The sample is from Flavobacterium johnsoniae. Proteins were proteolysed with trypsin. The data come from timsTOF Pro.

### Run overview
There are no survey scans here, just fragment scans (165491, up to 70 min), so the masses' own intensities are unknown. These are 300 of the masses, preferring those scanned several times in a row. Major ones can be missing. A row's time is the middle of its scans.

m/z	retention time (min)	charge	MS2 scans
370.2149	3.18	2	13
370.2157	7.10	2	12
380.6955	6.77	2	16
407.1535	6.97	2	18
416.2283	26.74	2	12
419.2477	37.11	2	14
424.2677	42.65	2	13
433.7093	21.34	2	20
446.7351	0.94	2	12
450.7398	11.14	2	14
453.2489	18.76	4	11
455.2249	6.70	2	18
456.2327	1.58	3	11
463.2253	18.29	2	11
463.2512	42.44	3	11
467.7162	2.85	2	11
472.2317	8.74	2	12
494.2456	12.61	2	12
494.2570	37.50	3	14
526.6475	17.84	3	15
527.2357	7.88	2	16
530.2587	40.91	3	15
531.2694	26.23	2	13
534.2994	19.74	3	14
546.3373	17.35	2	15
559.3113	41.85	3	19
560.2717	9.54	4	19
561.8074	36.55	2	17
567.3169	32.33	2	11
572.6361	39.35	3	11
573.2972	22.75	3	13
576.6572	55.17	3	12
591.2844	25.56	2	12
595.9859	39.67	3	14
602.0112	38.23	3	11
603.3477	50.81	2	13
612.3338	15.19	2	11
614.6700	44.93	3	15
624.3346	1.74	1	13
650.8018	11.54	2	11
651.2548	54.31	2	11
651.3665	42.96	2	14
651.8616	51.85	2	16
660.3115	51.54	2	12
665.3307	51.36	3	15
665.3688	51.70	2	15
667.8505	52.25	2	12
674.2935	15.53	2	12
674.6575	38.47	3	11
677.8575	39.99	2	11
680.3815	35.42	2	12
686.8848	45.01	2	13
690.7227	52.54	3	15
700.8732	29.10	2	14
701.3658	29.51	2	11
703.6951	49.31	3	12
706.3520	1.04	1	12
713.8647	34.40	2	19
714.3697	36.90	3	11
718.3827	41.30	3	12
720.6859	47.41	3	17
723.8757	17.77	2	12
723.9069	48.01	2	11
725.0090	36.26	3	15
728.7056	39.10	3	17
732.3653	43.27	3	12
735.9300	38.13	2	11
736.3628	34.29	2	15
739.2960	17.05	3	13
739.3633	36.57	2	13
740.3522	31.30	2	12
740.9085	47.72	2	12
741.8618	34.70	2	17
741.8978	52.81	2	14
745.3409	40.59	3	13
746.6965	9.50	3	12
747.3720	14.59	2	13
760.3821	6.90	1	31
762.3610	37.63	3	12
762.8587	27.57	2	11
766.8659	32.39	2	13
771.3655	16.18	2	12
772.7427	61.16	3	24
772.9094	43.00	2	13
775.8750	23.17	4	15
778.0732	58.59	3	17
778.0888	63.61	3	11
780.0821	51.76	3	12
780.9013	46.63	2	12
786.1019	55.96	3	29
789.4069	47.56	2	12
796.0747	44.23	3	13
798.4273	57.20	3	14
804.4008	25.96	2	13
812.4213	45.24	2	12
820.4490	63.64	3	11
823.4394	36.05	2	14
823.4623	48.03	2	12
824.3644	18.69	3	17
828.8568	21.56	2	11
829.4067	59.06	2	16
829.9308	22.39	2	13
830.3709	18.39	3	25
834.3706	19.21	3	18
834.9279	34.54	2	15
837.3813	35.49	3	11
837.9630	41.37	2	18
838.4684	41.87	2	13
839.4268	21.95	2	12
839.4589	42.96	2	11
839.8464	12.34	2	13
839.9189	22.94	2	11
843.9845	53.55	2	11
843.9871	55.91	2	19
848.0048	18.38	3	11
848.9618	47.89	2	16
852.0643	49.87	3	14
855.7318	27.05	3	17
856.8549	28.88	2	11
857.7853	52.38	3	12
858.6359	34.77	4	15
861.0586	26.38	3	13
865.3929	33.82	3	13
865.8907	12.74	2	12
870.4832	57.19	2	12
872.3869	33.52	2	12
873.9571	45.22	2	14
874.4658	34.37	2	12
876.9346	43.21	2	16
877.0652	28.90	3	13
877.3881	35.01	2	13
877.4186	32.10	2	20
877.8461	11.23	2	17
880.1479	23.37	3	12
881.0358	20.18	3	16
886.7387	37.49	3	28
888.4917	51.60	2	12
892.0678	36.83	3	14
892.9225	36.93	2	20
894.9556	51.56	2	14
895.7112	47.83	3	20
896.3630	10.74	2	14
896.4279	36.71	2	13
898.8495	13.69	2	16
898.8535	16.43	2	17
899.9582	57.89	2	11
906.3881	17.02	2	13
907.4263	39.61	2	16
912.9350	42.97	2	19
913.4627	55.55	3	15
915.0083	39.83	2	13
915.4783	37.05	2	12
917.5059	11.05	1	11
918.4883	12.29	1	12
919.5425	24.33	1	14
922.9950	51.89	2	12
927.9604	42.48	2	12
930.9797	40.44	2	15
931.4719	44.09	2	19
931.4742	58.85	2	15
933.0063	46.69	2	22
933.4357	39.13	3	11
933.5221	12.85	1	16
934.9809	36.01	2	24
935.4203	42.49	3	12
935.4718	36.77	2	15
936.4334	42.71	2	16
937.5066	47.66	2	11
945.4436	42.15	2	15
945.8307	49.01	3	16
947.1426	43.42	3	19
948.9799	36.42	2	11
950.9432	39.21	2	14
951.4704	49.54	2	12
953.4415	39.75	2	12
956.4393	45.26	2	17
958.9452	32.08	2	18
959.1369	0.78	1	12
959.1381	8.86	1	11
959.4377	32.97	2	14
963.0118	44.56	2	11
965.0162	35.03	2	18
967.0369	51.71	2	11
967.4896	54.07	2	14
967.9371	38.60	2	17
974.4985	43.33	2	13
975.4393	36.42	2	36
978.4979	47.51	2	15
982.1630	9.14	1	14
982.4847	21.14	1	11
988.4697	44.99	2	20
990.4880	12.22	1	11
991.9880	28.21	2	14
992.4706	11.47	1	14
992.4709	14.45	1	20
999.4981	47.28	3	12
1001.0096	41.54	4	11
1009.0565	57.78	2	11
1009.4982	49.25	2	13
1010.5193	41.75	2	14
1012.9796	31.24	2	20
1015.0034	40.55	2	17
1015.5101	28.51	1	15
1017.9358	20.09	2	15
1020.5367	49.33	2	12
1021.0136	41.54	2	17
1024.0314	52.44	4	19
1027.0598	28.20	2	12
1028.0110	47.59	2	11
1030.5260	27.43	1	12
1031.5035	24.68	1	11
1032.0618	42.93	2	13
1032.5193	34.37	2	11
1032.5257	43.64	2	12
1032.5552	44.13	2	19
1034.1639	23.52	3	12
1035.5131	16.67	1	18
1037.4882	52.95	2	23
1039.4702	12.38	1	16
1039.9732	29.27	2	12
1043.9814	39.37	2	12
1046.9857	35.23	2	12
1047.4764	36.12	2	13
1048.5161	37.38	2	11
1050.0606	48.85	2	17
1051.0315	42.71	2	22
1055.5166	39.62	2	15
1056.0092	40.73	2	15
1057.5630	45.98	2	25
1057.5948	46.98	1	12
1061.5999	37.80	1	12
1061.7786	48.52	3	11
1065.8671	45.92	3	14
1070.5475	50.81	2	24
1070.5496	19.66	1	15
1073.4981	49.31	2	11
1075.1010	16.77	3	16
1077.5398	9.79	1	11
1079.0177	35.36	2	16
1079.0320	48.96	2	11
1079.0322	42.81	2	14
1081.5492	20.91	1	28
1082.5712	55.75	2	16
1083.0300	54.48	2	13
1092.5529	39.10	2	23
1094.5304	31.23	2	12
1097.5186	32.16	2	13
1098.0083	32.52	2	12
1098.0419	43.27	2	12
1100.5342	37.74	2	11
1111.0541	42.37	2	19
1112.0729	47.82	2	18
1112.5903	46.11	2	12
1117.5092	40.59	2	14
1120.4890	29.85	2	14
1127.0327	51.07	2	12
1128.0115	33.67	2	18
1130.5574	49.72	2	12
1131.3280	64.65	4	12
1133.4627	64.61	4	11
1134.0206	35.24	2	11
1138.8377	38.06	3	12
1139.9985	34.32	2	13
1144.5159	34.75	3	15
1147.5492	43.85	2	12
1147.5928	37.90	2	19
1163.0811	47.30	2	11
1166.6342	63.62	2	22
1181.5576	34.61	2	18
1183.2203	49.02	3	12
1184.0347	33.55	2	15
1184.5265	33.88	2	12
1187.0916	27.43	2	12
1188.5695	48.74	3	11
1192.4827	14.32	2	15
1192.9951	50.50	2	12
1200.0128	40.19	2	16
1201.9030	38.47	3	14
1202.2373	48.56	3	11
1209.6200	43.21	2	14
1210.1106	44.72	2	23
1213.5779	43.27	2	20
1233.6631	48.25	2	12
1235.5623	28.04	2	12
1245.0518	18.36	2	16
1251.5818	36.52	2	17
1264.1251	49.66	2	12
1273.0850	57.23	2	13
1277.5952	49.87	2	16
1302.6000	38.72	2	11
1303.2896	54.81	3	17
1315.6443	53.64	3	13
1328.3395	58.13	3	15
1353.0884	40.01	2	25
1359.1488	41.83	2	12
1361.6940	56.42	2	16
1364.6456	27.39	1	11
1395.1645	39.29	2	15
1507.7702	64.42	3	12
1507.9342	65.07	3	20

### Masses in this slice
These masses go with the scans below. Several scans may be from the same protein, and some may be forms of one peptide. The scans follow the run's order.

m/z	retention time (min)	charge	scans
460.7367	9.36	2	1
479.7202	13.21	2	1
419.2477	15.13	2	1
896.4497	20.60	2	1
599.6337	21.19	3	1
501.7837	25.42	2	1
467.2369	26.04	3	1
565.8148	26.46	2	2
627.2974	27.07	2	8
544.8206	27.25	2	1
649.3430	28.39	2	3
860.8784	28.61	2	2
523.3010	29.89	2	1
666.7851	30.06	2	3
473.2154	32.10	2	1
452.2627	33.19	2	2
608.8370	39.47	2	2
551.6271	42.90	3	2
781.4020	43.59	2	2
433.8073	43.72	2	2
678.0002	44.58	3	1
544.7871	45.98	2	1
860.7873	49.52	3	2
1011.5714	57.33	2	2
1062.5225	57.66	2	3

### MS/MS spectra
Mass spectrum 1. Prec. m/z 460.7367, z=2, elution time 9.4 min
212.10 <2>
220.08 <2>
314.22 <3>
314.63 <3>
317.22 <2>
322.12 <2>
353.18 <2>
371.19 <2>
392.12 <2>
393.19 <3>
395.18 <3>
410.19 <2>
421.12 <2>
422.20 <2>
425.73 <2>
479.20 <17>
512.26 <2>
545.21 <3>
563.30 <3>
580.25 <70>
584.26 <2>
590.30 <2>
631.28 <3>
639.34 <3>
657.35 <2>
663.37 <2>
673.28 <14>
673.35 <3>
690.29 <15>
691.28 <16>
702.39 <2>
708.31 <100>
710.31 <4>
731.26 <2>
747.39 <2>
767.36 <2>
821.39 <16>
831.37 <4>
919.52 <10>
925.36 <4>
Fragment matches: y4 479.20, y5 580.25, y6 708.31, y7 821.39, y6-H2O 690.29, y6-NH3 691.28
Candidate peptides: {"VLQTC[Carbamidomethyl]SGR": "near certain, 99%"}
Protein: PKD domain containing protein (Fjoh_4051, A5FCL5)

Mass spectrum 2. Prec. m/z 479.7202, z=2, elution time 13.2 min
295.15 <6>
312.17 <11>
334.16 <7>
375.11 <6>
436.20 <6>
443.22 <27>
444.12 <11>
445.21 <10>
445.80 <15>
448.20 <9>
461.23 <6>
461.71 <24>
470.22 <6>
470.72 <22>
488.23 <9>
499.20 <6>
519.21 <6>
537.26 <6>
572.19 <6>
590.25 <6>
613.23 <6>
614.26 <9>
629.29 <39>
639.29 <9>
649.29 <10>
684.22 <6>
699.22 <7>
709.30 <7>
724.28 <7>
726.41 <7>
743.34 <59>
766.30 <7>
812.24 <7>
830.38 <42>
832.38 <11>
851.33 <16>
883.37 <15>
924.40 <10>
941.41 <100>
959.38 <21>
Fragment matches: y2 312.17, y3 443.22, y4 629.29, y5 743.34, y6 830.38, y2-NH3 295.15, b4-NH3 499.20, b6-H2O 766.30, parent-H2O^2 470.72, internal-SNWM 519.21
Candidate peptides: {"QSNWMHR": "near certain, 99%"}
Protein: Amidophosphoribosyltransferase (SAMN05444388_101811, A0A1M6Q1S5)

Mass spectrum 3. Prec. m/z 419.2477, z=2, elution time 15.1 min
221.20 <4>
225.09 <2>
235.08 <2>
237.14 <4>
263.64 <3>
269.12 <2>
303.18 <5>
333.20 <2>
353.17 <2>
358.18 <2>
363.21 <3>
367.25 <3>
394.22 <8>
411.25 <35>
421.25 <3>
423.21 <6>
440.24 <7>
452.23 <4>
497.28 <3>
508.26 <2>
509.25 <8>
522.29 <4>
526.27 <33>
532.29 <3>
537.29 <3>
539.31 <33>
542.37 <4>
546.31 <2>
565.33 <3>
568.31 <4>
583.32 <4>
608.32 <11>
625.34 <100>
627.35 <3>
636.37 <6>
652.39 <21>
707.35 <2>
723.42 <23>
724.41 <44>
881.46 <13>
Fragment matches: y3 411.25, y4 526.27, y4^2 263.64, y5 625.34, y6 724.41, y3-NH3 394.22, y4-H2O 508.26, y4-NH3 509.25, y5-NH3 608.32, b5-H2O 546.31, internal-HV 237.14
Candidate peptides: {"LVVDHVR": "near certain, 99%"}
Protein: non-specific serine/threonine protein kinase (Fjoh_4008, A5FCQ4)
Probably co-isolated: LALVHQR (2+), giving y2 303.18, y3 440.24, y4 539.31, y5 652.39, y6 723.42

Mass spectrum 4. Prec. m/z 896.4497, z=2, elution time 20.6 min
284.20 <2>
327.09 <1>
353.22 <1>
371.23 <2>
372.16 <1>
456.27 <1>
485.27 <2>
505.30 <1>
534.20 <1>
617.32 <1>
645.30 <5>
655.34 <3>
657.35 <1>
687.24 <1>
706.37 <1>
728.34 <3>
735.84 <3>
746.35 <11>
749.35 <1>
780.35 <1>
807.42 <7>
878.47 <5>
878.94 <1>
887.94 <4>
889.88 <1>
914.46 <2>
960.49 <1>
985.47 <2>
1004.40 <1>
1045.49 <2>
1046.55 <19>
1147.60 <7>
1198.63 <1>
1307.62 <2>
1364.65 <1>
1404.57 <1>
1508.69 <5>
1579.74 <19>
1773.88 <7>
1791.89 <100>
Fragment matches: y5 505.30, y7 706.37, y8 807.42, y9 878.47, y11 1046.55, y12 1147.60, y13 1307.62, y14 1364.65, y16 1508.69, y17 1579.74, b3 284.20, b4 371.23, b6 485.27, b7 645.30, b8 746.35, b11 985.47, b4-H2O 353.22, b8-H2O 728.34, parent-NH3^2 887.94, parent 1791.89
Candidate peptides: {"LVASGGC[Carbamidomethyl]TPAATSNSGTLK": "near certain, 99%"}
Protein: PKD domain containing protein (Fjoh_4051, A5FCL5)

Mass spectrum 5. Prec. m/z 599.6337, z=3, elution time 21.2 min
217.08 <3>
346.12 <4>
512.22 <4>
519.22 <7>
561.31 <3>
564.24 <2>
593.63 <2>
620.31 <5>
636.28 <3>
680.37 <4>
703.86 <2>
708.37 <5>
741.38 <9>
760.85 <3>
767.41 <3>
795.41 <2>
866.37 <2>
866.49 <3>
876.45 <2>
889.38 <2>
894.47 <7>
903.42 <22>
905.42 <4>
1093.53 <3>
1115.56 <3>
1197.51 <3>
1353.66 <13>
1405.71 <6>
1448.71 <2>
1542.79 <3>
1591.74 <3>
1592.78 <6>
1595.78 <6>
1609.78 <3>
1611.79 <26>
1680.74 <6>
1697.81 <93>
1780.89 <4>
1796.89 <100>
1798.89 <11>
Fragment matches: y5 564.24, y8 903.42, y11^2 620.31, y13^2 741.38, y15 1697.81, b8 894.47, b13 1405.71, y10-H2O 1093.53, y14-H2O 1592.78, b8-H2O 876.45, parent-H2O^3 593.63, parent 1796.89, internal-SEE 346.12
Candidate peptides: {"VSEELKAHPELGDNMK": "very likely, 90%"}
Protein: Amidophosphoribosyltransferase (SAMN05444388_101811, A0A1M6Q1S5)

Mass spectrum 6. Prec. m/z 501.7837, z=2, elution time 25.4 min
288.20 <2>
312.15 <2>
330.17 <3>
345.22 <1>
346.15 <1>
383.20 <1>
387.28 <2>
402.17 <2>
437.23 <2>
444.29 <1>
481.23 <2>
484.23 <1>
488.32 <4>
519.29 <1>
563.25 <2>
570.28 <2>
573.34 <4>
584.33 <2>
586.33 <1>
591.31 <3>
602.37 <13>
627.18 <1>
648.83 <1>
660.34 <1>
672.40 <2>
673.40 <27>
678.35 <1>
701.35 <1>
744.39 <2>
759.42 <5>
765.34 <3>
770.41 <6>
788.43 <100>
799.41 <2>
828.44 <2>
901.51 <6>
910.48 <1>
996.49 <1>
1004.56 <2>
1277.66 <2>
Fragment matches: y2 288.20, y3 387.28, y4 488.32, y5 602.37, y6 673.40, y7 788.43, y8 901.51, b3 330.17, b8 828.44, y7-H2O 770.41, b3-H2O 312.15, b4-H2O 383.20
Candidate peptides: {"TLDANTVIR": "near certain, 99%"}
Protein: PKD domain containing protein (Fjoh_4051, A5FCL5)

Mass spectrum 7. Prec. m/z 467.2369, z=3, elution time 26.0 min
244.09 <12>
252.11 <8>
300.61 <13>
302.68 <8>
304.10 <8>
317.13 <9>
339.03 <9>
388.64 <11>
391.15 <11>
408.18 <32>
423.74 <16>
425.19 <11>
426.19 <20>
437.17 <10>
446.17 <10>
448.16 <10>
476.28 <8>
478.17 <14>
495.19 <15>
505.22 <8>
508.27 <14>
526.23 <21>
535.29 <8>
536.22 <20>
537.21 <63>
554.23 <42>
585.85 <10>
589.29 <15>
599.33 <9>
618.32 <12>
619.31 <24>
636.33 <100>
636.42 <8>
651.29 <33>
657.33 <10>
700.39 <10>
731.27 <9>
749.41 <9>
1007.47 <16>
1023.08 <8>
Fragment matches: y4 508.27, y5 636.33, y6 749.41, y7^2 423.74, b5 554.23, b6 651.29, b9 1007.47, y5-H2O 618.32, y5-NH3 619.31, b5-H2O 536.22, b5-NH3 537.21, a5 526.23, internal-QD 244.09
Candidate peptides: {"SNHSQPIQDVFK": "very likely, 90%"}
Protein: Amidophosphoribosyltransferase (SAMN05444388_101811, A0A1M6Q1S5)

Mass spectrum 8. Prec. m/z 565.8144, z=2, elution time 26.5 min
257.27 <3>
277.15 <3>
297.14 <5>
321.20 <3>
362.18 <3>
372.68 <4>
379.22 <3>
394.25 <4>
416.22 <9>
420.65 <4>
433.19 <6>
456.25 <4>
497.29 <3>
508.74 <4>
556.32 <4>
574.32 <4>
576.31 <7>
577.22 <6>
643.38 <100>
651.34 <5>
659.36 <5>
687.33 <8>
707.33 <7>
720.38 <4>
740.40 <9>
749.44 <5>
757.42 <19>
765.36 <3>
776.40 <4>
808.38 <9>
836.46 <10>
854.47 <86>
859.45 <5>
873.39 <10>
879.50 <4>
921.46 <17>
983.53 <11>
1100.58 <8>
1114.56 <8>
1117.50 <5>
Fragment matches: y6 643.38, y7 757.42, y7^2 379.22, y8 854.47, b2 277.15, y4-NH3 416.22, y7-NH3 740.40, y8-H2O 836.46, internal-PNPIQT 651.34
Candidate peptides: {"LYPNPIQTGK": "very likely, 90%"}
Protein: PKD domain containing protein (Fjoh_4051, A5FCL5)

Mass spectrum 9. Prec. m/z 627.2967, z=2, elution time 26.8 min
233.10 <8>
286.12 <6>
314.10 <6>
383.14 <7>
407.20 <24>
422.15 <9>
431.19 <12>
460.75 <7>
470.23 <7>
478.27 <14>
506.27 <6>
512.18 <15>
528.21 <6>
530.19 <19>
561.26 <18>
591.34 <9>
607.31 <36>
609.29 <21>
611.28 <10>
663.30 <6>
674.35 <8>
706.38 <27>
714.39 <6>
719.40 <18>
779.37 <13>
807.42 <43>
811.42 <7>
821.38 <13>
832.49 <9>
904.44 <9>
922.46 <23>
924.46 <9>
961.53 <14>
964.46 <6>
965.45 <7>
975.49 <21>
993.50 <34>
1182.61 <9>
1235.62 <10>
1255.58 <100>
Fragment matches: y3 407.20, y4 506.27, y5 607.31, y6 706.38, y7 807.42, y8 922.46, y9 993.50, y8-H2O 904.44, y9-H2O 975.49, b5-H2O 530.19, a2 233.10
Candidate peptides: {"EMADTVTVMEK": "near certain, 99%"}
Protein: Amidophosphoribosyltransferase (SAMN05444388_101811, A0A1M6Q1S5)

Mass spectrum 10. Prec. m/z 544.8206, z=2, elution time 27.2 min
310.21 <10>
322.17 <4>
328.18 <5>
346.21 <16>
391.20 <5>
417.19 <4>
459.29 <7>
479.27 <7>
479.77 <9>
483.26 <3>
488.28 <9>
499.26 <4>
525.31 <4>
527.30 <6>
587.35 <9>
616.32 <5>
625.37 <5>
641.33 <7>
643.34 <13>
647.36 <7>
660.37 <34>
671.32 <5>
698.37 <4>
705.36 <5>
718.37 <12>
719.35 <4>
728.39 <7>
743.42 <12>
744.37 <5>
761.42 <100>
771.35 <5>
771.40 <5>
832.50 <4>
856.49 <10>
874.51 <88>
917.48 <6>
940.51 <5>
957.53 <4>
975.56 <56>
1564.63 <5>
Fragment matches: y3 346.21, y4 459.29, y6 660.37, y7 761.42, y8 874.51, y9 975.56, y9^2 488.28, b7 743.42, y6-NH3 643.34, y6-NH3^2 322.17, y8-H2O 856.49, y9-H2O 957.53, y9-H2O^2 479.27, b3-H2O 310.21, b5-H2O 525.31
Candidate peptides: {"ITLTNSLQAK": "near certain, 99%"}
Protein: PKD domain containing protein (Fjoh_4051, A5FCL5)

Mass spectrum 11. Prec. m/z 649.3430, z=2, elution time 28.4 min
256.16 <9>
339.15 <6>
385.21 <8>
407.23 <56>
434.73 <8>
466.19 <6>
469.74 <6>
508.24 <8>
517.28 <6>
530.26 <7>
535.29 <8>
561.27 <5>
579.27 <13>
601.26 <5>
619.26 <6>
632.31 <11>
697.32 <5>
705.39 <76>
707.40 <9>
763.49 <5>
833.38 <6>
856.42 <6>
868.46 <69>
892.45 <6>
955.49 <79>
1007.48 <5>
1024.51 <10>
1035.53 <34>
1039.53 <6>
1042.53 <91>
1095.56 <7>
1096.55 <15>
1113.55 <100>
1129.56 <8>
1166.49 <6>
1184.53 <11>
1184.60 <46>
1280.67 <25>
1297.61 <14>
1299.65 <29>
Fragment matches: y3 407.23, y4 535.29, y6 705.39, y7 868.46, y7^2 434.73, y8 955.49, y9 1042.53, y10 1113.55, y11 1184.60, b3 256.16, y4-H2O 517.28, y9-H2O 1024.51, y10-H2O 1095.56, y10-NH3 1096.55, b7-H2O 632.31
Candidate peptides: {"LAASSYGLQPYK": "near certain, 99%"}
Protein: Nitroreductase (SAMN05444388_102460, A0A1M5JBM0)

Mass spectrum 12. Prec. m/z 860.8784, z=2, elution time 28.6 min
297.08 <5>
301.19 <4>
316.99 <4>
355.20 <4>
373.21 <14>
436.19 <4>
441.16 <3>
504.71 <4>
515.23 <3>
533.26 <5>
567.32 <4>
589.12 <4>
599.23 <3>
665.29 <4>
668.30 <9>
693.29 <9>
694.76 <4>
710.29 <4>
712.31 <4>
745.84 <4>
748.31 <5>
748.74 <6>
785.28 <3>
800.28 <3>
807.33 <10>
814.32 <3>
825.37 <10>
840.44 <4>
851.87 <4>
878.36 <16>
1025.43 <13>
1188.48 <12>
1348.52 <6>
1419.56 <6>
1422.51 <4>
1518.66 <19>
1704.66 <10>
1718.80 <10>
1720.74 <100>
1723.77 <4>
Fragment matches: y3 436.19, y5 693.29, y6 807.33, y7 878.36, y8 1025.43, y9 1188.48, y10 1348.52, y11 1419.56, y11^2 710.29, y12 1518.66, b4 373.21, y8-NH3^2 504.71, b4-H2O 355.20, b5-H2O 515.23, b7-H2O 825.37, parent-H2O^2 851.87
Candidate peptides: {"TTVAC[Carbamidomethyl]YFANEQC[Carbamidomethyl]EK": "very likely, 90%"}
Protein: non-specific serine/threonine protein kinase (Fjoh_4008, A5FCQ4)

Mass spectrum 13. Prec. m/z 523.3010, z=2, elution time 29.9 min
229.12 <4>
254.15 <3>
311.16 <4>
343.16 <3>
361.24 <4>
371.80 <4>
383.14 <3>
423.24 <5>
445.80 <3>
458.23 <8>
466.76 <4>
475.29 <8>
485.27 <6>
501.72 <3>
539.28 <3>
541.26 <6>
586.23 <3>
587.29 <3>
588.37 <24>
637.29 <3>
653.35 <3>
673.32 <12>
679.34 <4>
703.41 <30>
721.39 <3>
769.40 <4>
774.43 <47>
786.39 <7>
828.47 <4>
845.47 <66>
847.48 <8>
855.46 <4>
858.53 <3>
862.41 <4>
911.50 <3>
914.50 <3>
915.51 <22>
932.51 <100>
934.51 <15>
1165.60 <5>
Fragment matches: y3 361.24, y4 475.29, y5 588.37, y6 703.41, y7 774.43, y8 845.47, y8^2 423.24, y9 932.51, y9^2 466.76, b5 458.23, b8 786.39, y9-H2O 914.50, b3-H2O 254.15, internal-DL 229.12, internal-DLN 343.16
Candidate peptides: {"ISAADLNTLK": "near certain, 99%"}
Protein: Nitroreductase (SAMN05444388_102460, A0A1M5JBM0)

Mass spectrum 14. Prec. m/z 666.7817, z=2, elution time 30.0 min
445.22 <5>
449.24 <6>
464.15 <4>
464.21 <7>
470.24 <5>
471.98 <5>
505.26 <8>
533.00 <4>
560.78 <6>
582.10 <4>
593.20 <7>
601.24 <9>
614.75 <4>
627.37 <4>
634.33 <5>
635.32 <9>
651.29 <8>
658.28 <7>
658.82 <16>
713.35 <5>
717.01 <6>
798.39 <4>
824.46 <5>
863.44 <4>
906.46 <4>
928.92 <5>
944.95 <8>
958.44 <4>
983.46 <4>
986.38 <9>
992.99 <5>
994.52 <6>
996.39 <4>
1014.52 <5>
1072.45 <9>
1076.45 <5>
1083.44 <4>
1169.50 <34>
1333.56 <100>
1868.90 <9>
Fragment matches: y4 464.21, y6 634.33, y9 1072.45, y10 1169.50, parent-NH3^2 658.28
Candidate peptides: {"YPDC[Carbamidomethyl]YGIDMAK": "very likely, 90%"}
Protein: Amidophosphoribosyltransferase (SAMN05444388_101811, A0A1M6Q1S5)

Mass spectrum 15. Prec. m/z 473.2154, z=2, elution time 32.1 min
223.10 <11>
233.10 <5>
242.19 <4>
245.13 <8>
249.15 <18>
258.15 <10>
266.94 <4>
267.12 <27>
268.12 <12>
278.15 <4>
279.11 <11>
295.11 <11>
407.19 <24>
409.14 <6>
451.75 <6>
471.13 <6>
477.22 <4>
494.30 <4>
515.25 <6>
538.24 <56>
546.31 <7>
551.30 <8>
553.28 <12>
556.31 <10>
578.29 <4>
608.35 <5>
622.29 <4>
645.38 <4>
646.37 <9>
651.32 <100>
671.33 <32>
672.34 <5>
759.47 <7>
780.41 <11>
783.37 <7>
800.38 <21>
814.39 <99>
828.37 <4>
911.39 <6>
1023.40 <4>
Fragment matches: y3 407.19, y4 538.24, y5 651.32, y6 814.39, b2 295.11, y2-H2O 258.15, a2 267.12
Candidate peptides: {"MYLMMEK": "very likely, 95%"}
Protein: Amidophosphoribosyltransferase (SAMN05444388_101811, A0A1M6Q1S5)

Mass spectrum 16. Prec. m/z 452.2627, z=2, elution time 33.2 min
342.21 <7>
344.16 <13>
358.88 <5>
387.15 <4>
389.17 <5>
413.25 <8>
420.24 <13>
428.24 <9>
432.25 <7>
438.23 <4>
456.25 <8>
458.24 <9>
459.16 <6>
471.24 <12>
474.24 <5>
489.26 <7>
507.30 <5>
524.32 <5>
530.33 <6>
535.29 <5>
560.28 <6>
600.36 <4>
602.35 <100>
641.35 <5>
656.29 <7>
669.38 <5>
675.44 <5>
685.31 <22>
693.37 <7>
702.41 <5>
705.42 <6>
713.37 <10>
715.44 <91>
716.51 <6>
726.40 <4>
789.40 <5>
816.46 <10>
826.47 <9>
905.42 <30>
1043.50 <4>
Fragment matches: y4 489.26, y5 602.35, y6 715.44
Candidate peptides: {"STLLDNLK": "very likely, 90%"}
Protein: Nitroreductase (SAMN05444388_102460, A0A1M5JBM0)

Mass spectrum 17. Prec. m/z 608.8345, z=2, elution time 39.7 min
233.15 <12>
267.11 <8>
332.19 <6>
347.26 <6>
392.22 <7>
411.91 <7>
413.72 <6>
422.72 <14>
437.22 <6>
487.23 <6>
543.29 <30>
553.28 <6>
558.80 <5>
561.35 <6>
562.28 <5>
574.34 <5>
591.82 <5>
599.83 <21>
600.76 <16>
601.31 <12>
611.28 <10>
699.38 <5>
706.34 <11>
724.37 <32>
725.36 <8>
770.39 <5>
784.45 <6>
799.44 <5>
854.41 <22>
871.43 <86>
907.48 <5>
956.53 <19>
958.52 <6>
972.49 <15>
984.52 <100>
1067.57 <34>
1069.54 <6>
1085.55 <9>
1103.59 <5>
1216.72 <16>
Fragment matches: y2 233.15, b5 611.28, b6 724.37, b7 871.43, b8 984.52, b9 1085.55, b9^2 543.29, b6-H2O 706.34, b7-NH3 854.41, b9-H2O 1067.57, parent-H2O^2 599.83, internal-HE 267.11
Candidate peptides: {"KSHEELFITI": "near certain, 99%"}
Protein: Nitroreductase (SAMN05444388_102460, A0A1M5JBM0)

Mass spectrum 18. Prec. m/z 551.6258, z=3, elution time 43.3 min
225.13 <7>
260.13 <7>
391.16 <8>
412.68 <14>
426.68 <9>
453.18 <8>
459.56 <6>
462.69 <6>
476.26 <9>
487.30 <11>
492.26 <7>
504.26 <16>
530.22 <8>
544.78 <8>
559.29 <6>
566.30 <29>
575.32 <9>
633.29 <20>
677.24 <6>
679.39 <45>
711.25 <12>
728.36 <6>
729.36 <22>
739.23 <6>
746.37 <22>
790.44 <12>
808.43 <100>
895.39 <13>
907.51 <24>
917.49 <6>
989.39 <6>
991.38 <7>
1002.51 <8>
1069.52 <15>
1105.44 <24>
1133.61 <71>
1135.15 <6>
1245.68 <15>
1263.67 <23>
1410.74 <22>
Fragment matches: y5 566.30, y6 679.39, y7 808.43, y8 907.51, y11 1263.67, y12 1410.74, b5 633.29, b6 746.37, y4-NH3 492.26, b6-H2O 728.36
Candidate peptides: {"ELFENLVELGQHPK": "near certain, 99%"}
Protein: Amidophosphoribosyltransferase (SAMN05444388_101811, A0A1M6Q1S5)

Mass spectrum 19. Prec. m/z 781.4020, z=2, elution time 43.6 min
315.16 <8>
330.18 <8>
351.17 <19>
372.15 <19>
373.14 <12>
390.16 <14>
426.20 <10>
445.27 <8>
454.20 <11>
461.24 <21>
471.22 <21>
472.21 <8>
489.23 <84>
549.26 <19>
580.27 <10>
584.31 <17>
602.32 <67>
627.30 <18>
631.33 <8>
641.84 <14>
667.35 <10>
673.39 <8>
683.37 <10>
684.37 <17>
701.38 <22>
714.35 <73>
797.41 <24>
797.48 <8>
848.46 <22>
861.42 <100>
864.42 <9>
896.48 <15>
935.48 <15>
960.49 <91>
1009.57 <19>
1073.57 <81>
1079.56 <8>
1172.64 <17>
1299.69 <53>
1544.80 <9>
Fragment matches: y7 960.49, y8 1073.57, b5 489.23, b6 602.32, b5-H2O 471.22, b5-NH3 472.21, b6-H2O 584.31
Candidate peptides: {"LSSNSIWNLKEDR": "long shot, 35%", "none of these": "likely, 65%"}
Protein: histidine kinase (SAMN05444388_107190, A0A1M5QVY1), if the peptide is right

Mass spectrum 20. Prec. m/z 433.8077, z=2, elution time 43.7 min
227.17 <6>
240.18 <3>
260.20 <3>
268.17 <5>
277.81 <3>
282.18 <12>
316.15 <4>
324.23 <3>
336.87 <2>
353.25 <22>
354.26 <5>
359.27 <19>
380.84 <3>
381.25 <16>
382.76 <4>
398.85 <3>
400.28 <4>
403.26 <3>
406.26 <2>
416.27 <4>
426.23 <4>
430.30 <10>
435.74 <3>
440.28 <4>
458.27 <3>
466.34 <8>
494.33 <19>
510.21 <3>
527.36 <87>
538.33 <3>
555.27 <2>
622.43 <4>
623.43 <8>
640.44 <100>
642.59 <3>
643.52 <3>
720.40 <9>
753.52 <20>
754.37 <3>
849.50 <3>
Fragment matches: y2 260.20, y3 359.27, y4 430.30, y5 527.36, y6 640.44, y7 753.52, b2 227.17, internal-PAV 268.17, internal-ILP 324.23, internal-LPAV 381.25
Candidate peptides: {"LILPAVLK": "very likely, 95%"}
Protein: Amidophosphoribosyltransferase (SAMN05444388_101811, A0A1M6Q1S5)

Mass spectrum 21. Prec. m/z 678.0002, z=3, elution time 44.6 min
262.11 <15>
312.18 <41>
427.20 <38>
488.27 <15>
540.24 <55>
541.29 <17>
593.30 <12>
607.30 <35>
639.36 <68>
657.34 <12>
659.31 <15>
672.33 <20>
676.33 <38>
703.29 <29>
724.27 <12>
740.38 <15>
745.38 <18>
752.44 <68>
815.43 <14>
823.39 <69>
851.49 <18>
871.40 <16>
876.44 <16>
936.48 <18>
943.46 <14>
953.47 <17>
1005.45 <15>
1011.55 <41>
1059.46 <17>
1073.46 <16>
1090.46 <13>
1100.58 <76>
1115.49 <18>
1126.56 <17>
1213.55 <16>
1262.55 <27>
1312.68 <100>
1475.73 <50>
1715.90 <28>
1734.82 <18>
Fragment matches: y2 312.18, y3 427.20, y5 639.36, y6 752.44, y7 851.49, y8 1011.55, y9 1126.56, y10^2 607.30, y11 1312.68, y12 1475.73, y16-H2O^2 943.46, b6-NH3 703.29, b11-H2O 1262.55, parent-NH3^3 672.33
Candidate peptides: {"QGLEEYVSDC[Carbamidomethyl]VIVLDHR": "near certain, 99%"}
Protein: non-specific serine/threonine protein kinase (Fjoh_4008, A5FCQ4)

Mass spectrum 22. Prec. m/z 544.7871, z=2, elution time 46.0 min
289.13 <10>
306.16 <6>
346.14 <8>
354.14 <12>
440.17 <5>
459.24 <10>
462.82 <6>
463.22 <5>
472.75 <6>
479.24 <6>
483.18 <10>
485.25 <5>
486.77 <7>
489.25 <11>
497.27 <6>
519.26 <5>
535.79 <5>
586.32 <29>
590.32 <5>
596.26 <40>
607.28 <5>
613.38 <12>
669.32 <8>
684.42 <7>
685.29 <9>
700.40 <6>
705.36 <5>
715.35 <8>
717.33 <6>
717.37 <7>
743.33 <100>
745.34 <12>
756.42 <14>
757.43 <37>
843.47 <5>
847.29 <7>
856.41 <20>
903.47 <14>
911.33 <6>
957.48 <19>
Compared with scan 17, the neutral mass is about 128.09 Da lighter. Shifted by that mass, divided by the ion's charge: scan 17's b5 to 483.18 (b4 here), b6 to 596.26 (b5 here), b7 to 743.33 (b6 here), b8 to 856.41 (b7 here), b9^2 to 479.24 (b8^2 here).
Fragment matches: b3 354.14, b4 483.18, b5 596.26, b6 743.33, b7 856.41, b8 957.48, b8^2 479.24, parent-H2O^2 535.79
Candidate peptides: {"SHEELFITI": "near certain, 99%"}
Protein: Nitroreductase (SAMN05444388_102460, A0A1M5JBM0)

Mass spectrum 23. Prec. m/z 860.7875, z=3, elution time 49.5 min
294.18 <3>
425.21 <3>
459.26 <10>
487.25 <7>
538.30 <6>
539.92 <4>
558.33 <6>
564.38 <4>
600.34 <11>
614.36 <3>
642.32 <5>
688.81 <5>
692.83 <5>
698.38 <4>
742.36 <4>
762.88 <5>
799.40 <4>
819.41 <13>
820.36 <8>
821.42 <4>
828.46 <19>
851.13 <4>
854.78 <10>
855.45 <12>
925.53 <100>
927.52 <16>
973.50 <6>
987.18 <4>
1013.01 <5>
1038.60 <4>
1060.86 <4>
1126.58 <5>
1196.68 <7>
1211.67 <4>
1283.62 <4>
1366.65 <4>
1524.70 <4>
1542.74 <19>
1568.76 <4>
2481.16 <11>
Fragment matches: y6 558.33, y9 828.46, y10 925.53, y11 1038.60, y13 1196.68, b6 487.25, b7 600.34, b12 973.50, b14 1283.62, b17 1542.74, b15-H2O 1366.65, a6 459.26, parent-H2O^3 854.78
Candidate peptides: {"TGTGGLIGGTSAFYTGTLPGNVVAGVGR": "very likely, 90%"}
Protein: PKD domain containing protein (Fjoh_4051, A5FCL5)

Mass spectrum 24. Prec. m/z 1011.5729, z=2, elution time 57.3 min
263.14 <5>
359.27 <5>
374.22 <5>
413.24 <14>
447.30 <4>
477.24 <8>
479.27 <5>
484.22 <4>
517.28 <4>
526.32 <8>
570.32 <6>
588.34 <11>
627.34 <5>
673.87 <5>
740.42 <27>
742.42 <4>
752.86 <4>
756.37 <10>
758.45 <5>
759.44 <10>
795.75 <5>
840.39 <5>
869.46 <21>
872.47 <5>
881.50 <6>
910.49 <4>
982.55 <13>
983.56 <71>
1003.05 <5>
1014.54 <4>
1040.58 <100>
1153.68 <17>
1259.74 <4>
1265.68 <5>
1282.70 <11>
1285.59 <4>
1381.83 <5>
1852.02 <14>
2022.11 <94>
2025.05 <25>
Fragment matches: y4 374.22, y6 588.34, y8 758.45, y10 983.56, y11 1040.58, y12 1153.68, y13 1282.70, y18 1852.02, b4 413.24, b5 526.32, b7 740.42, b8 869.46, b9 982.55, y13-NH3 1265.68, parent-NH3^2 1003.05, parent 2022.11
Candidate peptides: {"GIELLDVELGPQGILTGAAR": "near certain, 99%"}
Protein: non-specific serine/threonine protein kinase (Fjoh_4008, A5FCQ4)

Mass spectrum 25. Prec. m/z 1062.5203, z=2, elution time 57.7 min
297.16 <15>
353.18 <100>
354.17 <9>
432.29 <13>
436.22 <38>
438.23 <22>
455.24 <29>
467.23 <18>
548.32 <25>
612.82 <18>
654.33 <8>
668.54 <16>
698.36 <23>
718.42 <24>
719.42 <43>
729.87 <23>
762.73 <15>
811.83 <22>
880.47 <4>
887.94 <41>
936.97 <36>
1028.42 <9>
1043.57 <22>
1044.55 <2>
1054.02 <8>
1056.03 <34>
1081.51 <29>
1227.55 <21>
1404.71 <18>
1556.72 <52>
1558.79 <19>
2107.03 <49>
Fragment matches: y12 1556.72, b4 455.24, parent-NH3^2 1054.02
Candidate peptides: {"IGHFLDKEVMQLYQDC[Carbamidomethyl]K": "toss-up, 60%", "none of these": "toss-up, 40%"}
Protein: Amidophosphoribosyltransferase (SAMN05444388_101811, A0A1M6Q1S5), if the peptide is right

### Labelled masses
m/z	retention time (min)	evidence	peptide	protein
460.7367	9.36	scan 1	VLQTC[Carbamidomethyl]SGR	PKD domain containing protein (A5FCL5)
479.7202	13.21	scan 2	QSNWMHR	Amidophosphoribosyltransferase (A0A1M6Q1S5)
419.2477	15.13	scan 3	LVVDHVR	non-specific serine/threonine protein kinase (A5FCQ4)
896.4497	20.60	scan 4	LVASGGC[Carbamidomethyl]TPAATSNSGTLK	PKD domain containing protein (A5FCL5)
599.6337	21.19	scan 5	VSEELKAHPELGDNMK	Amidophosphoribosyltransferase (A0A1M6Q1S5)
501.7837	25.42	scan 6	TLDANTVIR	PKD domain containing protein (A5FCL5)
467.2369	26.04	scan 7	SNHSQPIQDVFK	Amidophosphoribosyltransferase (A0A1M6Q1S5)
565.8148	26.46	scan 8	LYPNPIQTGK	PKD domain containing protein (A5FCL5)
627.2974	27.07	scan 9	EMADTVTVMEK	Amidophosphoribosyltransferase (A0A1M6Q1S5)
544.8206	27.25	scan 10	ITLTNSLQAK	PKD domain containing protein (A5FCL5)
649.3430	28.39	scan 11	LAASSYGLQPYK	Nitroreductase (A0A1M5JBM0)
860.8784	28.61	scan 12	TTVAC[Carbamidomethyl]YFANEQC[Carbamidomethyl]EK	non-specific serine/threonine protein kinase (A5FCQ4)
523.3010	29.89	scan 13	ISAADLNTLK	Nitroreductase (A0A1M5JBM0)
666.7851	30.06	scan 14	YPDC[Carbamidomethyl]YGIDMAK	Amidophosphoribosyltransferase (A0A1M6Q1S5)
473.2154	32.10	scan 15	MYLMMEK	Amidophosphoribosyltransferase (A0A1M6Q1S5)
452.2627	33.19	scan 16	STLLDNLK	Nitroreductase (A0A1M5JBM0)
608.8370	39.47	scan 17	KSHEELFITI	Nitroreductase (A0A1M5JBM0)
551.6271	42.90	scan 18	ELFENLVELGQHPK	Amidophosphoribosyltransferase (A0A1M6Q1S5)
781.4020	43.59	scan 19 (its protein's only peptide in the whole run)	LSSNSIWNLKEDR (only a guess)	histidine kinase (A0A1M5QVY1), if the peptide is right (rests on one peptide)
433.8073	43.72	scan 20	LILPAVLK	Amidophosphoribosyltransferase (A0A1M6Q1S5)
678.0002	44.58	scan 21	QGLEEYVSDC[Carbamidomethyl]VIVLDHR	non-specific serine/threonine protein kinase (A5FCQ4)
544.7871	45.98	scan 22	SHEELFITI	Nitroreductase (A0A1M5JBM0)
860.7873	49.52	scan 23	TGTGGLIGGTSAFYTGTLPGNVVAGVGR	PKD domain containing protein (A5FCL5)
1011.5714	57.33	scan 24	GIELLDVELGPQGILTGAAR	non-specific serine/threonine protein kinase (A5FCQ4)
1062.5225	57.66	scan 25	IGHFLDKEVMQLYQDC[Carbamidomethyl]K (uncertain)	Amidophosphoribosyltransferase (A0A1M6Q1S5), if the peptide is right

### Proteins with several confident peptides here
- Scans 1, 4, 6, 8, 10 and 23: 6 peptides of PKD domain containing protein (Fjoh_4051, A5FCL5). These scans cover residues 76-84, 213-240, 827-845 and 2166-2193 of its 2262 residues.
- Scans 2, 5, 7, 9, 14, 15, 18 and 20: 8 peptides of Amidophosphoribosyltransferase (SAMN05444388_101811, A0A1M6Q1S5). These scans cover residues 37-43, 73-84, 90-105, 141-147, 162-186, 345-352 and 496-506 of its 632 residues. Scan 25 may belong here too.
- Scans 3, 12, 21 and 24: 4 peptides of non-specific serine/threonine protein kinase (Fjoh_4008, A5FCQ4). These scans cover residues 97-103, 186-202, 288-301 and 470-489 of its 559 residues.
- Scans 11, 13, 16, 17 and 22: 5 peptides of Nitroreductase (SAMN05444388_102460, A0A1M5JBM0). These scans cover residues 2-9, 23-32, 37-48 and 201-210 of its 210 residues.